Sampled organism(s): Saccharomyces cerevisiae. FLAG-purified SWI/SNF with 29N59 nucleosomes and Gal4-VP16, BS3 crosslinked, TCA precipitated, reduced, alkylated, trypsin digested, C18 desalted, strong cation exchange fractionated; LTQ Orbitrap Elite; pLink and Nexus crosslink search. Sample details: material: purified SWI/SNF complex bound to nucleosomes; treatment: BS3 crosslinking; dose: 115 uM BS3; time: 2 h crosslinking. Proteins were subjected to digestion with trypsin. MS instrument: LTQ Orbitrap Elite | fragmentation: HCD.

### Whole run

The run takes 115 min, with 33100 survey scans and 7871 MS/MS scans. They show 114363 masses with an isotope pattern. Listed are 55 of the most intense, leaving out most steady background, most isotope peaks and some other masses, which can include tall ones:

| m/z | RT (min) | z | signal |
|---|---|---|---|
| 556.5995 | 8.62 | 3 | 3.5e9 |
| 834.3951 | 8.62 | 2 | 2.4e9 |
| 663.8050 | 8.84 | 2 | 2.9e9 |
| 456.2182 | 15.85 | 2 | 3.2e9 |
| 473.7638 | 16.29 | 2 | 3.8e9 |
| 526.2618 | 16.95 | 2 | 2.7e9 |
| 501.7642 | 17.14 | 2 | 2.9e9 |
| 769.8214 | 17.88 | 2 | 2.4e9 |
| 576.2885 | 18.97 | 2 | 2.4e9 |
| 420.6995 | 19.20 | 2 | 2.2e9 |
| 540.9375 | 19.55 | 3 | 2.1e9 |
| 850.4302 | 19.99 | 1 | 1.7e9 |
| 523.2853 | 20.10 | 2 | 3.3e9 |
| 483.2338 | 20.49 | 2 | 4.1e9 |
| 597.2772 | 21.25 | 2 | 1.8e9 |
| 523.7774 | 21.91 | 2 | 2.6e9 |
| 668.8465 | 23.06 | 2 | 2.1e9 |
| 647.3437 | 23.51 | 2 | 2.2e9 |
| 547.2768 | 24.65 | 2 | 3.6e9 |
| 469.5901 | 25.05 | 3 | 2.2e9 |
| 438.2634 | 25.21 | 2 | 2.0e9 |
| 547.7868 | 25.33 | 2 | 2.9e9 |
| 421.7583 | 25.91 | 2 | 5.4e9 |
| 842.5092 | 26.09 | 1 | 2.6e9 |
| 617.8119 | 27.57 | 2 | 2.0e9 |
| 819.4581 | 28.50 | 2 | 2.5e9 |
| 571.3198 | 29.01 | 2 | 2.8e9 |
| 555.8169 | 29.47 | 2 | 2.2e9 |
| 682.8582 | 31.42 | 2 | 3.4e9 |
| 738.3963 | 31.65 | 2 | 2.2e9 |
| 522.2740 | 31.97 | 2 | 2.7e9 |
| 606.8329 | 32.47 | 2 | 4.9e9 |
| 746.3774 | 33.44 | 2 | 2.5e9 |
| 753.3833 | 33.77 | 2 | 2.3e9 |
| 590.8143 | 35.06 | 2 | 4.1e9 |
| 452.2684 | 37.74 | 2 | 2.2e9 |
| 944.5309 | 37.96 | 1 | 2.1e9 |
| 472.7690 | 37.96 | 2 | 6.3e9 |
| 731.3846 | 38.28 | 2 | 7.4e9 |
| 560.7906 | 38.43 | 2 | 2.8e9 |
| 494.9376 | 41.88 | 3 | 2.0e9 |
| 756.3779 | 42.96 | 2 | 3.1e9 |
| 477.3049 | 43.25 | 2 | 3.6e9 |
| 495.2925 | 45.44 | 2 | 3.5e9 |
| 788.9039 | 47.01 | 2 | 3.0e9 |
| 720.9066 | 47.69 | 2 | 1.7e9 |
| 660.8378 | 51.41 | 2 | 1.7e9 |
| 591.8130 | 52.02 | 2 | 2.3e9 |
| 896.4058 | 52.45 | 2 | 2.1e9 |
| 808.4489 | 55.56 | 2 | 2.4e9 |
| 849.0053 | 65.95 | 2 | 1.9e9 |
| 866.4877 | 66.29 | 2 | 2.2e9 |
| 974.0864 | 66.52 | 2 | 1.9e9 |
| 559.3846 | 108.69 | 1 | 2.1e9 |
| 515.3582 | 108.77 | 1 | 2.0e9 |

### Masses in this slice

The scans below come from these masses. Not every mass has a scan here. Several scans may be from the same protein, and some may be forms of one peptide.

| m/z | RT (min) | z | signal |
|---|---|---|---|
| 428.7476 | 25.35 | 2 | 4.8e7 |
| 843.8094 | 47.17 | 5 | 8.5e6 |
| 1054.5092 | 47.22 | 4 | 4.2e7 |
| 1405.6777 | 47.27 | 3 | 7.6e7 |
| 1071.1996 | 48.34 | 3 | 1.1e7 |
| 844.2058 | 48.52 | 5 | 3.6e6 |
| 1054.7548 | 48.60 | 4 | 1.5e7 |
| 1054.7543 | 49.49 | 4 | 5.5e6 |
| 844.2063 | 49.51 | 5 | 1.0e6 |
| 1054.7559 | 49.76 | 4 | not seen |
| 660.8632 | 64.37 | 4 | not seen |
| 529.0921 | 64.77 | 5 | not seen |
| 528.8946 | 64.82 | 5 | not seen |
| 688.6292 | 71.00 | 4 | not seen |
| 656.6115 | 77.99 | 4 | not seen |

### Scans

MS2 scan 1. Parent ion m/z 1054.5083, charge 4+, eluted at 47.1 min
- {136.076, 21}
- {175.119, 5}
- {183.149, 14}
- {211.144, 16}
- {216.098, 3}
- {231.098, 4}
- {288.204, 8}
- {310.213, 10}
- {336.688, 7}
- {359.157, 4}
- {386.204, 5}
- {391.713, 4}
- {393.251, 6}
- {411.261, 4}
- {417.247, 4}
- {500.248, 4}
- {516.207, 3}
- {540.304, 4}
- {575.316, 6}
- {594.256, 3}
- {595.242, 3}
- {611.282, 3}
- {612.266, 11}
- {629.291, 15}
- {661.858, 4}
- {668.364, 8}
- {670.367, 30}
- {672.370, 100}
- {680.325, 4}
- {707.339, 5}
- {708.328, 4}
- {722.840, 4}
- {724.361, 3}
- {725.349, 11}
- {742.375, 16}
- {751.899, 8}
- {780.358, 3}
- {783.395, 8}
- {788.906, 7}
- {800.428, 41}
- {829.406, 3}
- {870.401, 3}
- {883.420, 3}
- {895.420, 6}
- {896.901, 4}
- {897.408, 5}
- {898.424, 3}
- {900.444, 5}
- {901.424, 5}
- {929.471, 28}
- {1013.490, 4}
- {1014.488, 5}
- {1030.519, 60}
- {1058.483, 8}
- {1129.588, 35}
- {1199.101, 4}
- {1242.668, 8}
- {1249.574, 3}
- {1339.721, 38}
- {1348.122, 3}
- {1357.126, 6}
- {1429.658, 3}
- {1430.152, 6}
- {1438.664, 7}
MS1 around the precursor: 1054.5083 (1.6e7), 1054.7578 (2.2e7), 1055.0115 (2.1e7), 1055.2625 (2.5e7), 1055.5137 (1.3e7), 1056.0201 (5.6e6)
Labelled peaks: y1+ +R = 175.119 | y2+ +I = 288.204 | y3+ +E = 417.247 | y5+ +SA = 575.316 | y6+ +P = 672.370 | y6++ = 336.688 | y7+ +Q = 800.428 | y8+ +E = 929.471 | y9+ +T = 1030.519 | y10+ +V = 1129.588 | y11+ +I = 1242.668 | y12+ +P = 1339.721 | y12++ = 670.367 | y13++ +Y = 751.899 | y21++ = 1199.101 | b4+ = 386.204 | b5+ +N = 500.248 | b6+ +E = 629.291 | b7+ +I = 742.375 | b8+ +S = 829.406 | b9+ +A = 900.444 | b10+ +N = 1014.488 | b23++ = 1249.574 | b25++ +SQ = 1357.126 | b26++ +Y = 1438.664 | y7-NH3+ = 783.395 | y7-H2O++ = 391.713 | y9-NH3+ = 1013.490 | y12-NH3++ = 661.858 | b6-H2O+ = 611.282 | b6-NH3+ = 612.266 | b7-H2O+ = 724.361 | b7-NH3+ = 725.349 | b9-NH3+ = 883.420 | b25-H2O++ = 1348.122 | b26-H2O++ = 1429.658 | b26-NH3++ = 1430.152 | internal PI-CO = 183.149 | internal PI = 211.144 | internal NT = 216.098 | internal TE = 231.098 | internal PIV = 310.213 | internal TEQ = 359.157 | internal PIVT = 411.261 | internal PIVTE = 540.304 | internal PIVTEQ = 668.364 | imm Y = 136.076
Interpretation: ISNANEISANTNNTC(cam)TISTSKFESQYPIVTEQPSAEIR - 0.99

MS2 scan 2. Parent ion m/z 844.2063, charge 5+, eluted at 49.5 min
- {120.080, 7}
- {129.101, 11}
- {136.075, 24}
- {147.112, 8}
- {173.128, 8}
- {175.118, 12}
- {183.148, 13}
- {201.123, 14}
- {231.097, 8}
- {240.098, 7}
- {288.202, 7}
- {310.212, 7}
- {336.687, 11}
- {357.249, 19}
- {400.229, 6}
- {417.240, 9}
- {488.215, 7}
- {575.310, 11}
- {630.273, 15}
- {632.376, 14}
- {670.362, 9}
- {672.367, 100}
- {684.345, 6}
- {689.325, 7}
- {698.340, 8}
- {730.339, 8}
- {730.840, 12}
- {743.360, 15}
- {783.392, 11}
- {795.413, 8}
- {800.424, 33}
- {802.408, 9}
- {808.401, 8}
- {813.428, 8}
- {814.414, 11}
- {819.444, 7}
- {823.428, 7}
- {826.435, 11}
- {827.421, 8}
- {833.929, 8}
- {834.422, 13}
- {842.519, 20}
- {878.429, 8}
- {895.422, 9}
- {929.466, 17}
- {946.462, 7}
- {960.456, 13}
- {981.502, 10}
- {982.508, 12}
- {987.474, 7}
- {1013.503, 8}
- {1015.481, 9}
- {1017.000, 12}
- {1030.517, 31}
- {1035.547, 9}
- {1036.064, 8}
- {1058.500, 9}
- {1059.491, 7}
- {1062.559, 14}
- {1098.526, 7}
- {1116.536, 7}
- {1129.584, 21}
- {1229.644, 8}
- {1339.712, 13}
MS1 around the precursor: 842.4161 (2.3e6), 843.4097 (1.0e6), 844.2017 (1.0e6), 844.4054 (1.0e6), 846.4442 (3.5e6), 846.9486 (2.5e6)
Labelled peaks: y1+ +R = 175.118 | y2+ +I = 288.202 | y3+ +E = 417.240 | y5+ +SA = 575.310 | y6+ +P = 672.367 | y6++ = 336.687 | y7+ +Q = 800.424 | y8+ +E = 929.466 | y9+ +T = 1030.517 | y10+ +V = 1129.584 | y12+ +PI = 1339.712 | y12++ = 670.362 | b2+ +IS = 201.123 | b6+ = 630.273 | b7+ +I = 743.360 | y7-NH3+ = 783.392 | a2+ = 173.128 | internal TE = 231.097 | internal PIV = 310.212 | imm F = 120.080 | imm Y = 136.075
Interpretation: ISN(deam)ANEISANTNNTC(cam)TISTSKFESQYPIVTEQPSAEIR as its M+1 isotope - 0.40 / ISN(deam)ANEISANTNN(deam)TC(cam)TISTSKFESQYPIVTEQPSAEIR - 0.10 / ISN(deam)ANEISANTN(deam)NTC(cam)TISTSKFESQYPIVTEQPSAEIR - 0.10 / ISNAN(deam)EISANTNN(deam)TC(cam)TISTSKFESQYPIVTEQPSAEIR - 0.10 / another sequence or form - 0.30

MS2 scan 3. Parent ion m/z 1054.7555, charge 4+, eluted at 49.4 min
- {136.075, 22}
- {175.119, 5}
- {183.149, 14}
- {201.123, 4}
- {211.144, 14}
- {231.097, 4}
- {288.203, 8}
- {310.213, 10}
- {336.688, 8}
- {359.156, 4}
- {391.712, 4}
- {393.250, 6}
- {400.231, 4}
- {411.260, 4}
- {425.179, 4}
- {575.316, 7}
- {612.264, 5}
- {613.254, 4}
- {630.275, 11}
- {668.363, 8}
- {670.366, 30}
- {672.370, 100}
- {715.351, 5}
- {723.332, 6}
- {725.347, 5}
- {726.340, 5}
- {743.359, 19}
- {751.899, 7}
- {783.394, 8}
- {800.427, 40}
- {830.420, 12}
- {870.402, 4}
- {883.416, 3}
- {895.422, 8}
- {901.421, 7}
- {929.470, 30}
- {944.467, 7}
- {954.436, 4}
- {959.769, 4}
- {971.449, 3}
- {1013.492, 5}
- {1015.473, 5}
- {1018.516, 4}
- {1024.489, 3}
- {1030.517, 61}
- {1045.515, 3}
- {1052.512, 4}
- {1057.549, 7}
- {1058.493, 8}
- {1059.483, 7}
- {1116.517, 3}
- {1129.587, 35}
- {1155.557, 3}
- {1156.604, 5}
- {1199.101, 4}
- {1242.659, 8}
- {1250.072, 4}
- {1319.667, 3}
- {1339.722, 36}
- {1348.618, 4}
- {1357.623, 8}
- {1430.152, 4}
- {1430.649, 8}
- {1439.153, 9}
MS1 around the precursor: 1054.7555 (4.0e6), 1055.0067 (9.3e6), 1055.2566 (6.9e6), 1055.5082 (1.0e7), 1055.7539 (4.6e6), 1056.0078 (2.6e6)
Against scan 1, the neutral mass is about 0.99 Da heavier. The peaks in common include scan 1's y8+, y9+, y10+, y11+, y12+, y12++, y13++ and y21++. Moved by the same mass, divided by the ion's charge: scan 1's b6+ to 630.275, b7+ to 743.359, b9+ to 901.421, b10+ to 1015.473, b23++ to 1250.072.
Labelled peaks: y1+ +R = 175.119 | y2+ +I = 288.203 | y5+ +SAE = 575.316 | y6+ +P = 672.370 | y6++ = 336.688 | y7+ +Q = 800.427 | y8+ +E = 929.470 | y9+ +T = 1030.517 | y10+ +V = 1129.587 | y11+ +I = 1242.659 | y12+ +P = 1339.722 | y12++ = 670.366 | y13++ +Y = 751.899 | y21++ = 1199.101 | b2+ +IS = 201.123 | b6+ = 630.275 | b7+ +I = 743.359 | b9+ +SA = 901.421 | b10+ +N = 1015.473 | b11+ +T = 1116.517 | b23++ = 1250.072 | b25++ +SQ = 1357.623 | b26++ +Y = 1439.153 | y7-NH3+ = 783.394 | y7-H2O++ = 391.712 | y9-NH3+ = 1013.492 | b6-H2O+ = 612.264 | b6-NH3+ = 613.254 | b7-H2O+ = 725.347 | b9-H2O+ = 883.416 | b25-H2O++ = 1348.618 | b26-H2O++ = 1430.152 | internal PI-CO = 183.149 | internal PI = 211.144 | internal TE = 231.097 | internal PIV = 310.213 | internal TEQ = 359.156 | internal PIVT = 411.260 | internal PIVTEQ = 668.363 | imm Y = 136.075 | b26-H2O++ isotope = 1430.649
Interpretation: ISN(deam)ANEISANTNNTC(cam)TISTSKFESQYPIVTEQPSAEIR - 0.50 / ISNAN(deam)EISANTNNTC(cam)TISTSKFESQYPIVTEQPSAEIR - 0.45
The doubt is over which residue is modified.

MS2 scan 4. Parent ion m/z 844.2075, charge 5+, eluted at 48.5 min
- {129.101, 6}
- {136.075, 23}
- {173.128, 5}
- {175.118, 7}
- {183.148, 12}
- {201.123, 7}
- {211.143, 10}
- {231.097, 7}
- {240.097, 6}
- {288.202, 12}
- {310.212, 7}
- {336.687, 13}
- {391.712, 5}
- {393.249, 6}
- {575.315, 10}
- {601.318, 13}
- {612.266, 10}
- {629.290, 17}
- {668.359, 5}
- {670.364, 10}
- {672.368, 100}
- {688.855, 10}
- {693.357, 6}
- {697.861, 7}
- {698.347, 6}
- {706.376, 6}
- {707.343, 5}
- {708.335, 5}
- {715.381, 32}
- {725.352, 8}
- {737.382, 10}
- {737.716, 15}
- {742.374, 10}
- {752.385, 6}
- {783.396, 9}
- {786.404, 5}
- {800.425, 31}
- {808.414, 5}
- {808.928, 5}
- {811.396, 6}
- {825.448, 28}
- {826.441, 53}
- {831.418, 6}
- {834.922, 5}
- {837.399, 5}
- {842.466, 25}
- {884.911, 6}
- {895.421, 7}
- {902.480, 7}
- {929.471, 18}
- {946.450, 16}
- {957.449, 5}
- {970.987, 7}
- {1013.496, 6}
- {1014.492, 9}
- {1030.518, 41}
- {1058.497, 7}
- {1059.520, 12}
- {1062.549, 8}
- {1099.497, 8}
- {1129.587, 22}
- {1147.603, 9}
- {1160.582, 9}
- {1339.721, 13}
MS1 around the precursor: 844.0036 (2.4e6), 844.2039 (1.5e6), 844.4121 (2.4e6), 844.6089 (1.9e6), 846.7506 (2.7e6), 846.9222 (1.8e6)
Labelled peaks: y1+ +R = 175.118 | y2+ +I = 288.202 | y5+ +SAE = 575.315 | y6+ +P = 672.368 | y6++ = 336.687 | y7+ +Q = 800.425 | y8+ +E = 929.471 | y9+ +T = 1030.518 | y10+ +V = 1129.587 | y12+ +PI = 1339.721 | y12++ = 670.364 | b2+ +IS = 201.123 | b6+ = 629.290 | b7+ +I = 742.374 | b10+ +SAN = 1014.492 | y7-NH3+ = 783.396 | y7-H2O++ = 391.712 | y9-NH3+ = 1013.496 | b6-NH3+ = 612.266 | b7-NH3+ = 725.352 | b8-H2O+ = 811.396 | a2+ = 173.128 | internal PI-CO = 183.148 | internal PI = 211.143 | internal TE = 231.097 | internal PIV = 310.212 | internal PIVTEQ = 668.359 | imm Y = 136.075
Interpretation: ISNANEISANTNNTC(cam)TISTSKFESQYPIVTEQPSAEIR as its M+2 isotope - 0.35 / ISNANEISANTNN(deam)TC(cam)TISTSKFESQYPIVTEQPSAEIR as its M+1 isotope - 0.20 / ISNANEISANTN(deam)NTC(cam)TISTSKFESQYPIVTEQPSAEIR as its M+1 isotope - 0.20 / ISNANEISAN(deam)TNNTC(cam)TISTSKFESQYPIVTEQPSAEIR as its M+1 isotope - 0.10 / another sequence or form - 0.15
The 1 Da shift has two readings: isotope or deamidation.

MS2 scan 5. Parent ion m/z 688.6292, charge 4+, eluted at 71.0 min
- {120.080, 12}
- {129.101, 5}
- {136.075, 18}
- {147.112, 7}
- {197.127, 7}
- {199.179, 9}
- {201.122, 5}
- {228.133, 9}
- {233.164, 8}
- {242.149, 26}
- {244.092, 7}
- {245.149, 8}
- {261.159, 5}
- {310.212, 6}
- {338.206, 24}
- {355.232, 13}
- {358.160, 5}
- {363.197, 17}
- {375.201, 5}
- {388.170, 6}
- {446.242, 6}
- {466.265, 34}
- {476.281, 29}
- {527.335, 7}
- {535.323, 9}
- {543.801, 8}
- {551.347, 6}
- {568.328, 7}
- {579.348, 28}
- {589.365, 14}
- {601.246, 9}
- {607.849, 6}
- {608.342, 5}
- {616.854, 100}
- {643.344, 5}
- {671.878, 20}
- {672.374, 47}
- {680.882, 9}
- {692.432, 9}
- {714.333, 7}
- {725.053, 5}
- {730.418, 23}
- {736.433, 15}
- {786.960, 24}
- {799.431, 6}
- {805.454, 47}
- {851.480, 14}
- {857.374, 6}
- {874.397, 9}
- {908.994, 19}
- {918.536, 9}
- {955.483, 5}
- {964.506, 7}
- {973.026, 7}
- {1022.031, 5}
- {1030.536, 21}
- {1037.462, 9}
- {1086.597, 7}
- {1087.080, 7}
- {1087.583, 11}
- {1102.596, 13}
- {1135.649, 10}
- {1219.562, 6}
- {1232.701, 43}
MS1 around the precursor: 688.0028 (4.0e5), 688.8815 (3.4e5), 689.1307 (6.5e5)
Labelled peaks: y1+ +K = 147.112 | y4+ +PYK = 535.323 | y5+++ +F = 228.133 | y9+ = 1135.649 | y9++ = 568.328 | y10+ +P = 1232.701 | y10++ = 616.854 | y11++ +Q = 680.882 | y12++ +V = 730.418 | y13++ +L = 786.960 | y14++ +E = 851.480 | y15++ +D = 908.994 | y16++ +Q = 973.026 | y17++ +D = 1030.536 | y18++ +L = 1087.080 | y18+++ = 725.053 | b3+ +(pyro)-QIL = 338.206 | b4+ +Q = 466.265 | b5+ +I = 579.348 | b6+ +L = 692.432 | y1-H2O+ = 129.101 | y10-H2O++ = 607.849 | y10-NH3++ = 608.342 | y11-H2O++ = 671.878 | y11-NH3++ = 672.374 | y16-NH3++ = 964.506 | y17-NH3++ = 1022.031 | a2+ = 197.127 | a3+ = 310.212 | internal LQ = 242.149 | internal DQ = 244.092 | internal ILQ = 355.232 | internal DEL = 358.160 | imm F = 120.080 | imm Y = 136.075 | y18++ isotope = 1087.583
Interpretation: (pyro)-QILQILDQDELVQPPLDKFPYKK - 0.99

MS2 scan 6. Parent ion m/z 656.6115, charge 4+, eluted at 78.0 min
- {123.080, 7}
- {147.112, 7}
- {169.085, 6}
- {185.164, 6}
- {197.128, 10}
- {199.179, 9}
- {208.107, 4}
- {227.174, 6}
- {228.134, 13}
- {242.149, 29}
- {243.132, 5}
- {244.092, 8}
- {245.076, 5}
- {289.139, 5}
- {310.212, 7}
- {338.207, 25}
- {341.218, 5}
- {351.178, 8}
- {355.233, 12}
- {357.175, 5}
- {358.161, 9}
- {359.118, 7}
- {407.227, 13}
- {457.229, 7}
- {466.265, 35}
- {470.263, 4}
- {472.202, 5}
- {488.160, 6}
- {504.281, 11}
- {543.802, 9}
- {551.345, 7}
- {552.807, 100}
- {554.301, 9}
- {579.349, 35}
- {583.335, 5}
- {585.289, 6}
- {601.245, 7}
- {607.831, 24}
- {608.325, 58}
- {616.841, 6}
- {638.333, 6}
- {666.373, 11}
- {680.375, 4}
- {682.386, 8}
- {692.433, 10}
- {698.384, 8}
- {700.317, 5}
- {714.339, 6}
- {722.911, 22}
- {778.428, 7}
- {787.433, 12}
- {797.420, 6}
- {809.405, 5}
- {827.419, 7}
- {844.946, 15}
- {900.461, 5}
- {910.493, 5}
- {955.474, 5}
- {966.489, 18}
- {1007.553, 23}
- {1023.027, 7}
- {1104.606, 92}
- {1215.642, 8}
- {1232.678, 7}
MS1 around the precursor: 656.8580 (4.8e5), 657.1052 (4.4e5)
Against scan 5, the neutral mass is about 128.07 Da lighter. The peaks in common include that scan's b3+, b4+, b5+, b6+ and y1+. Shifted by that mass, divided by the ion's charge: scan 5's y9++ to 504.281 (y8++ here), y10+ to 1104.606 (y9+ here), y10++ to 552.807 (y9++ here), y11++ to 616.841 (y10++ here), y12++ to 666.373 (y11++ here).
Labelled peaks: y1+ +K = 147.112 | y3+ +PY = 407.227 | y4+ +F = 554.301 | y5+ +K = 682.386 | y5+++ = 228.134 | y6+ +D = 797.420 | y7+ +L = 910.493 | y8+ +P = 1007.553 | y8++ = 504.281 | y9+ +P = 1104.606 | y9++ = 552.807 | y10++ +Q = 616.841 | y11++ +V = 666.373 | y12++ +L = 722.911 | y13++ +E = 787.433 | y14++ +D = 844.946 | y16++ +DQ = 966.489 | y17++ +L = 1023.027 | b3+ +(pyro)-QIL = 338.207 | b4+ +Q = 466.265 | b5+ +I = 579.349 | b6+ +L = 692.433 | y9-H2O++ = 543.802 | y10-NH3+ = 1215.642 | y10-H2O++ = 607.831 | y10-NH3++ = 608.325 | y13-H2O++ = 778.428 | y15-NH3++ = 900.461 | a2+ = 197.128 | a3+ = 310.212 | internal IL-CO = 199.179 | internal IL = 227.174 | internal LQ = 242.149 | internal EL = 243.132 | internal DQ = 244.092 | internal DE = 245.076 | internal LVQ = 341.218 | internal ILQ = 355.233 | internal LDQ = 357.175 | internal DEL = 358.161 | internal DQD = 359.118 | internal DELV = 457.229 | internal QILD = 470.263 | internal LDQD = 472.202 | internal DQDE = 488.160 | internal PPLDKF = 698.384
Interpretation: (pyro)-QILQILDQDELVQPPLDKFPYK - 0.90

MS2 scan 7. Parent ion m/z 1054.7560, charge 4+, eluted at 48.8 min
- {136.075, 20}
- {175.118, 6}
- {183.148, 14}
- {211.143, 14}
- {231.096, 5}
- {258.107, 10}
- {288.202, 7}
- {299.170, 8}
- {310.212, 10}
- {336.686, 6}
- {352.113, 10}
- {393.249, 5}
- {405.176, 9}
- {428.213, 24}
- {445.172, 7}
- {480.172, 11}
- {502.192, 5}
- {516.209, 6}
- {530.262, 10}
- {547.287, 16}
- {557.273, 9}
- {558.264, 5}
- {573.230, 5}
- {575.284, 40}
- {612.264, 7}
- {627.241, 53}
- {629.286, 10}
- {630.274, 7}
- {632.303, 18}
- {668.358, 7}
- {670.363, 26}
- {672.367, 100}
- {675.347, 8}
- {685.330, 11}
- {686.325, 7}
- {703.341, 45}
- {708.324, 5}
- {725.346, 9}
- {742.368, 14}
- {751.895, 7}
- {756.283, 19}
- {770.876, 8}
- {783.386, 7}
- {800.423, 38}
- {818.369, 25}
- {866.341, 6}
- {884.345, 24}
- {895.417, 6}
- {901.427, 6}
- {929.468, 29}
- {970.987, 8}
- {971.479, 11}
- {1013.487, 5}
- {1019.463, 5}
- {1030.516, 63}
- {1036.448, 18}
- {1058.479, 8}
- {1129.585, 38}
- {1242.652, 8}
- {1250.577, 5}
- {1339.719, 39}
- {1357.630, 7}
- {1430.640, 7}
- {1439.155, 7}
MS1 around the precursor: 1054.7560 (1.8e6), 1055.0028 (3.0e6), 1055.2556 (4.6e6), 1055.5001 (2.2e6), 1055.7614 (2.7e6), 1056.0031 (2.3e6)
Labelled peaks: y1+ +R = 175.118 | y2+ +I = 288.202 | y6+ = 672.367 | y6++ = 336.686 | y7+ +Q = 800.423 | y8+ +E = 929.468 | y9+ +T = 1030.516 | y10+ +V = 1129.585 | y12+ +PI = 1339.719 | y12++ = 670.363 | y13++ +Y = 751.895 | b6+ = 629.286 | b7+ +I = 742.368 | b26++ = 1439.155 | y9-NH3+ = 1013.487 | b6-NH3+ = 612.264 | b7-NH3+ = 725.346 | b26-NH3++ = 1430.640 | internal PI-CO = 183.148 | internal PI = 211.143 | internal TE = 231.096 | internal EQ = 258.107 | internal PIV = 310.212 | internal ANEI = 428.213 | internal PIVTEQ = 668.358 | imm Y = 136.075
Interpretation: ISNANEISANTNN(deam)TC(cam)TISTSKFESQYPIVTEQPSAEIR - 0.15 / ISNANEISANTN(deam)NTC(cam)TISTSKFESQYPIVTEQPSAEIR - 0.15 / ISNANEISANTNNTC(cam)TISTSKFESQYPIVTEQPSAEIR as its M+1 isotope - 0.15 / ISNANEISAN(deam)TNNTC(cam)TISTSKFESQYPIVTEQPSAEIR - 0.15 / another sequence or form - 0.40

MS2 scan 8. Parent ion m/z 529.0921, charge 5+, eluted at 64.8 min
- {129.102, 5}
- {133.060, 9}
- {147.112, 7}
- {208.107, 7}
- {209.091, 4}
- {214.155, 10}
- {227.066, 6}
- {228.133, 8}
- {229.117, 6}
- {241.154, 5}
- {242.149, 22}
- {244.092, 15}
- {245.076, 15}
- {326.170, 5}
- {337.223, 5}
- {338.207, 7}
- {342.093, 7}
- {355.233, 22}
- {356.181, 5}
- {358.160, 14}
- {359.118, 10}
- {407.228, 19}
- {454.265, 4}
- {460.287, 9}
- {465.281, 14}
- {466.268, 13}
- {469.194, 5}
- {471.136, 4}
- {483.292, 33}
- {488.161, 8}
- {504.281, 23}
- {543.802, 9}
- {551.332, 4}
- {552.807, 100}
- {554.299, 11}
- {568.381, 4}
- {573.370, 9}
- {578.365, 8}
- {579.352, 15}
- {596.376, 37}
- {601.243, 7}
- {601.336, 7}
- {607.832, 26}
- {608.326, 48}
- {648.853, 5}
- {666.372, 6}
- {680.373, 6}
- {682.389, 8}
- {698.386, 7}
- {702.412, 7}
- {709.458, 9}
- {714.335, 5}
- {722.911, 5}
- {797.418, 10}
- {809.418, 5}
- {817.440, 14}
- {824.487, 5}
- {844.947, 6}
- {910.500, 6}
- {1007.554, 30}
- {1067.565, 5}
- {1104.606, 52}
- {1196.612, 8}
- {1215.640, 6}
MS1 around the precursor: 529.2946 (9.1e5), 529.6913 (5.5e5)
Labelled peaks: y1+ +K = 147.112 | y3+ +PY = 407.228 | y4+ +F = 554.299 | y5+ +K = 682.389 | y5+++ = 228.133 | y6+ +D = 797.418 | y7+ +L = 910.500 | y8+ +P = 1007.554 | y8++ = 504.281 | y9+ +P = 1104.606 | y9++ = 552.807 | y11++ +VQ = 666.372 | y12++ +L = 722.911 | y14++ +DE = 844.947 | b2+ +QI = 242.149 | b3+ +L = 355.233 | b4+ +Q = 483.292 | b5+ +I = 596.376 | b6+ +L = 709.458 | b7+ +D = 824.487 | b9+ +QD = 1067.565 | b10+ +E = 1196.612 | y1-H2O+ = 129.102 | y9-H2O++ = 543.802 | y10-NH3+ = 1215.640 | y10-H2O++ = 607.832 | y10-NH3++ = 608.326 | b3-H2O+ = 337.223 | b3-NH3+ = 338.207 | b4-H2O+ = 465.281 | b4-NH3+ = 466.268 | b5-H2O+ = 578.365 | b5-NH3+ = 579.352 | a2+ = 214.155 | a5+ = 568.381 | internal DE-H2O = 227.066 | internal LD = 229.117 | internal DQ = 244.092 | internal DE = 245.076 | internal PLD = 326.170 | internal DEL = 358.160 | internal DQD = 359.118 | internal PLDK = 454.265 | internal DQDE = 488.161 | internal PLDKF = 601.336 | internal PPLDKF = 698.386
Interpretation: QILQILDQDELVQPPLDKFPYK as its M+1 isotope - 0.99

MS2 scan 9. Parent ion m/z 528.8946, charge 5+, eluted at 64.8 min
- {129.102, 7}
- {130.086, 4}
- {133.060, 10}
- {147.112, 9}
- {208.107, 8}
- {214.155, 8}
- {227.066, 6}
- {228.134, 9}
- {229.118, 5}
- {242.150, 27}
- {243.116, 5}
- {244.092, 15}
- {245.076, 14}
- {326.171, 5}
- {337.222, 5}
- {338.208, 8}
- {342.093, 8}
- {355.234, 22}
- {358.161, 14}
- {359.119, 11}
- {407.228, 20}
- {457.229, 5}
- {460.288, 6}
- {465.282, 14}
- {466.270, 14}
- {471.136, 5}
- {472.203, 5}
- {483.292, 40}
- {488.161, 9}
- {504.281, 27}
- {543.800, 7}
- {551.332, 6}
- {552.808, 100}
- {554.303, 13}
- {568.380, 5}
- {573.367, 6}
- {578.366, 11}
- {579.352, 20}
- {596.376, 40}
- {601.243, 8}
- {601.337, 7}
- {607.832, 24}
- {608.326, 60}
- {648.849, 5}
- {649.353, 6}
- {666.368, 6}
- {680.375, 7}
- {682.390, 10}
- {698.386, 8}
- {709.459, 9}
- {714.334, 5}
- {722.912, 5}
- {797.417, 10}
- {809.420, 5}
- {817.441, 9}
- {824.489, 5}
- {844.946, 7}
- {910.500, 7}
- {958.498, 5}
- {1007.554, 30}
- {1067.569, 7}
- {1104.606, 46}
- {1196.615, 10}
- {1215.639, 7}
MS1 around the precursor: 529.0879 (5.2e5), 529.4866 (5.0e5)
Compared with scan 6, this peptide measures about 17.02 Da heavier. Recurring here: scan 6's y7+, y8+, y8++, y9+, y9++, y11++, y12++ and y14++. Moved by the same mass: that scan's b3+ to 355.234, b4+ to 483.292, b5+ to 596.376, b6+ to 709.459.
Labelled peaks: y1+ +K = 147.112 | y3+ +PY = 407.228 | y5+ +KF = 682.390 | y5+++ = 228.134 | y6+ +D = 797.417 | y7+ +L = 910.500 | y8+ +P = 1007.554 | y8++ = 504.281 | y9+ +P = 1104.606 | y9++ = 552.808 | y11++ +VQ = 666.368 | y12++ +L = 722.912 | y14++ +DE = 844.946 | b2+ +QI = 242.150 | b3+ +L = 355.234 | b4+ +Q = 483.292 | b5+ +I = 596.376 | b6+ +L = 709.459 | b7+ +D = 824.489 | b9+ +QD = 1067.569 | b10+ +E = 1196.615 | y1-H2O+ = 129.102 | y1-NH3+ = 130.086 | y9-H2O++ = 543.800 | y10-NH3+ = 1215.639 | y10-H2O++ = 607.832 | y10-NH3++ = 608.326 | b3-H2O+ = 337.222 | b3-NH3+ = 338.208 | b4-H2O+ = 465.282 | b4-NH3+ = 466.270 | b5-H2O+ = 578.366 | b5-NH3+ = 579.352 | a2+ = 214.155 | a5+ = 568.380 | internal DE-H2O = 227.066 | internal LD = 229.118 | internal DQ = 244.092 | internal DE = 245.076 | internal PLD = 326.171 | internal DEL = 358.161 | internal DQD = 359.119 | internal DELV = 457.229 | internal LDQD = 472.203 | internal DQDE = 488.161 | internal PLDKF = 601.337 | internal PPLDKF = 698.386
Interpretation: QILQILDQDELVQPPLDKFPYK - 0.99

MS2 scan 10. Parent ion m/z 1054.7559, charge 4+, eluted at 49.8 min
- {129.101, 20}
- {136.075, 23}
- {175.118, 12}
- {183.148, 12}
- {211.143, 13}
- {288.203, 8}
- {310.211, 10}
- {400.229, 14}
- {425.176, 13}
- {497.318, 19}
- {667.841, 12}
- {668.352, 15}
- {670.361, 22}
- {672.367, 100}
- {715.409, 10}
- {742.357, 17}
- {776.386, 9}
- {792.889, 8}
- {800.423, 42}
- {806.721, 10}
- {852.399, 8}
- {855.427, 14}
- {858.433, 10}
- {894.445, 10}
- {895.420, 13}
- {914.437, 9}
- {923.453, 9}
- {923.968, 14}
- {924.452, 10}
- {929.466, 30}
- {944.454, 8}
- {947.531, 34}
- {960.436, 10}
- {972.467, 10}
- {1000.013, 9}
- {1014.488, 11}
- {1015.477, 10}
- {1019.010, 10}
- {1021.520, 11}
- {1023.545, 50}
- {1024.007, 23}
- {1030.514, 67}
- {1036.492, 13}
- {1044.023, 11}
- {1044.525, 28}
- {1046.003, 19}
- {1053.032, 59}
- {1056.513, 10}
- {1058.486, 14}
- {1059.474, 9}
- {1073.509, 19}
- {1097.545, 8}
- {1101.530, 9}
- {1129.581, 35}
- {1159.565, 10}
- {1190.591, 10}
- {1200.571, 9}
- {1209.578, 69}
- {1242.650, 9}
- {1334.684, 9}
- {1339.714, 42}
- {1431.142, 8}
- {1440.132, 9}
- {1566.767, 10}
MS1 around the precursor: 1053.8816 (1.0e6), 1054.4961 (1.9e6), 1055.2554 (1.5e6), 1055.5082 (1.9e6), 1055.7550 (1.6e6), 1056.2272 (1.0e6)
Labelled peaks: y1+ +R = 175.118 | y2+ +I = 288.203 | y6+ = 672.367 | y7+ +Q = 800.423 | y8+ +E = 929.466 | y9+ +T = 1030.514 | y10+ +V = 1129.581 | y11+ +I = 1242.650 | y12+ +P = 1339.714 | y12++ = 670.361 | y16++ = 923.968 | y24+++ = 924.452 | b10+ = 1014.488 | y18-NH3++ = 1053.032 | y21-NH3++ = 1190.591 | internal PI-CO = 183.148 | internal PI = 211.143 | internal PIV = 310.211 | imm Y = 136.075
Interpretation: ISNANEISANTNNTC(cam)TISTSKFESQYPIVTEQPSAEIR as its M+1 isotope - 0.25 / ISNANEISANTNN(deam)TC(cam)TISTSKFESQYPIVTEQPSAEIR - 0.15 / ISNANEISANTN(deam)NTC(cam)TISTSKFESQYPIVTEQPSAEIR - 0.10 / ISNAN(deam)EISANTNNTC(cam)TISTSKFESQYPIVTEQPSAEIR - 0.10 / another sequence or form - 0.40

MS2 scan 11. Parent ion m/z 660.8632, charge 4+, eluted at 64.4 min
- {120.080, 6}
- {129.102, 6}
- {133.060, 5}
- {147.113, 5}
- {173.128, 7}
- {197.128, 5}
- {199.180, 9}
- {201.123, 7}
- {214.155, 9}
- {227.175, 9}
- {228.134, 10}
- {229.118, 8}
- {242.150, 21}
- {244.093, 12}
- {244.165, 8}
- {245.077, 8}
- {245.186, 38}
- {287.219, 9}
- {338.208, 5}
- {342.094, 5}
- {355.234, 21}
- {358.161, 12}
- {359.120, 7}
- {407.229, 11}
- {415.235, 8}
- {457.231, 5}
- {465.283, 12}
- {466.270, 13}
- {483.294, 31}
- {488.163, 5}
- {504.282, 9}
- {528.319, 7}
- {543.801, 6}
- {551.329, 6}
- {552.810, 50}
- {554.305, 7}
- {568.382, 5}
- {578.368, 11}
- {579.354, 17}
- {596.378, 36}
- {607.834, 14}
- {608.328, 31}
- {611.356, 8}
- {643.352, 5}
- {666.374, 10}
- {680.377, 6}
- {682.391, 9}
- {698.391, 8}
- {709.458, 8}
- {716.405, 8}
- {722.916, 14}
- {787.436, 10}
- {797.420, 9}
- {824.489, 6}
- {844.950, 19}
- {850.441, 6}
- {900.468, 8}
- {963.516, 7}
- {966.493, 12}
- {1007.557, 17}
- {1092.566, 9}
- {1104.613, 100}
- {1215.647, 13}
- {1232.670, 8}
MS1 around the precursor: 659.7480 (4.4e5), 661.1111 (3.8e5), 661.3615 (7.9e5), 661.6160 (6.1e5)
Same neutral mass as scan 9, at another charge and at about the same time. Recurring here: that scan's y6+, y8+, y8++, y9+, y9++, y11++, y12++ and y14++.
Labelled peaks: y1+ +K = 147.113 | y3+ +PY = 407.229 | y5+ +KF = 682.391 | y5+++ = 228.134 | y6+ +D = 797.420 | y8+ +PL = 1007.557 | y8++ = 504.282 | y9+ +P = 1104.613 | y9++ = 552.810 | y10+ +Q = 1232.670 | y11++ +V = 666.374 | y12++ +L = 722.916 | y13++ +E = 787.436 | y14++ +D = 844.950 | y16++ +DQ = 966.493 | b2+ +QI = 242.150 | b3+ +L = 355.234 | b4+ +Q = 483.294 | b5+ +I = 596.378 | b6+ +L = 709.458 | b7+ +D = 824.489 | y1-H2O+ = 129.102 | y9-H2O++ = 543.801 | y10-NH3+ = 1215.647 | y10-H2O++ = 607.834 | y10-NH3++ = 608.328 | y15-NH3++ = 900.468 | b3-NH3+ = 338.208 | b4-H2O+ = 465.283 | b4-NH3+ = 466.270 | b5-H2O+ = 578.368 | b5-NH3+ = 579.354 | a2+ = 214.155 | a5+ = 568.382 | internal IL-CO = 199.180 | internal LD-CO = 201.123 | internal IL = 227.175 | internal LD = 229.118 | internal DQ = 244.093 | internal DE = 245.077 | internal DEL = 358.161 | internal DQD = 359.120 | internal DELV = 457.231 | internal DQDE = 488.163 | internal PPLDKF = 698.391 | imm F = 120.080
Interpretation: QILQILDQDELVQPPLDKFPYK - 0.99

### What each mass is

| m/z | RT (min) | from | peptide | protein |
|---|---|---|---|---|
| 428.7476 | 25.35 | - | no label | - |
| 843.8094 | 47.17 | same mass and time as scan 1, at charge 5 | ISNANEISANTNNTC(cam)TISTSKFESQYPIVTEQPSAEIR | SWP82 |
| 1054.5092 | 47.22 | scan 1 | ISNANEISANTNNTC(cam)TISTSKFESQYPIVTEQPSAEIR | SWP82 |
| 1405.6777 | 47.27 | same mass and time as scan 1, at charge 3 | ISNANEISANTNNTC(cam)TISTSKFESQYPIVTEQPSAEIR | SWP82 |
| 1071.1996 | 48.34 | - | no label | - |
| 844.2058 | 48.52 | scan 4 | ISNANEISANTNNTC(cam)TISTSKFESQYPIVTEQPSAEIR as its M+2 isotope (uncertain) | SWP82 |
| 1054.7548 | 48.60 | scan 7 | ISNANEISANTNN(deam)TC(cam)TISTSKFESQYPIVTEQPSAEIR (only a guess) | SWP82, if the peptide is right |
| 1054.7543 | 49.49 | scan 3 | ISN(deam)ANEISANTNNTC(cam)TISTSKFESQYPIVTEQPSAEIR (site uncertain) | SWP82 |
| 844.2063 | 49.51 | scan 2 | ISN(deam)ANEISANTNNTC(cam)TISTSKFESQYPIVTEQPSAEIR as its M+1 isotope (only a guess) | SWP82, if the peptide is right |
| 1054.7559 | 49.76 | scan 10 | ISNANEISANTNNTC(cam)TISTSKFESQYPIVTEQPSAEIR as its M+1 isotope (only a guess) | SWP82, if the peptide is right |
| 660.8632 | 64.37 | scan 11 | QILQILDQDELVQPPLDKFPYK | SWP82 |
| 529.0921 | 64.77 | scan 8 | QILQILDQDELVQPPLDKFPYK as its M+1 isotope | SWP82 |
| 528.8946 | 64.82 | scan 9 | QILQILDQDELVQPPLDKFPYK | SWP82 |
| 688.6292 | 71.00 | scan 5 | (pyro)-QILQILDQDELVQPPLDKFPYKK | SWP82 |
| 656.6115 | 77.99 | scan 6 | (pyro)-QILQILDQDELVQPPLDKFPYK | SWP82 |

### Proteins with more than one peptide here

- Scans 1, 3, 4, 5, 6, 8, 9 and 11: 3 peptides of SWI/SNF global transcription activator complex subunit SWP82 (SWP82, P43554). These scans cover residues 45-67 and 249-286 of its 623 residues. Scans 2, 7 and 10 may belong here too.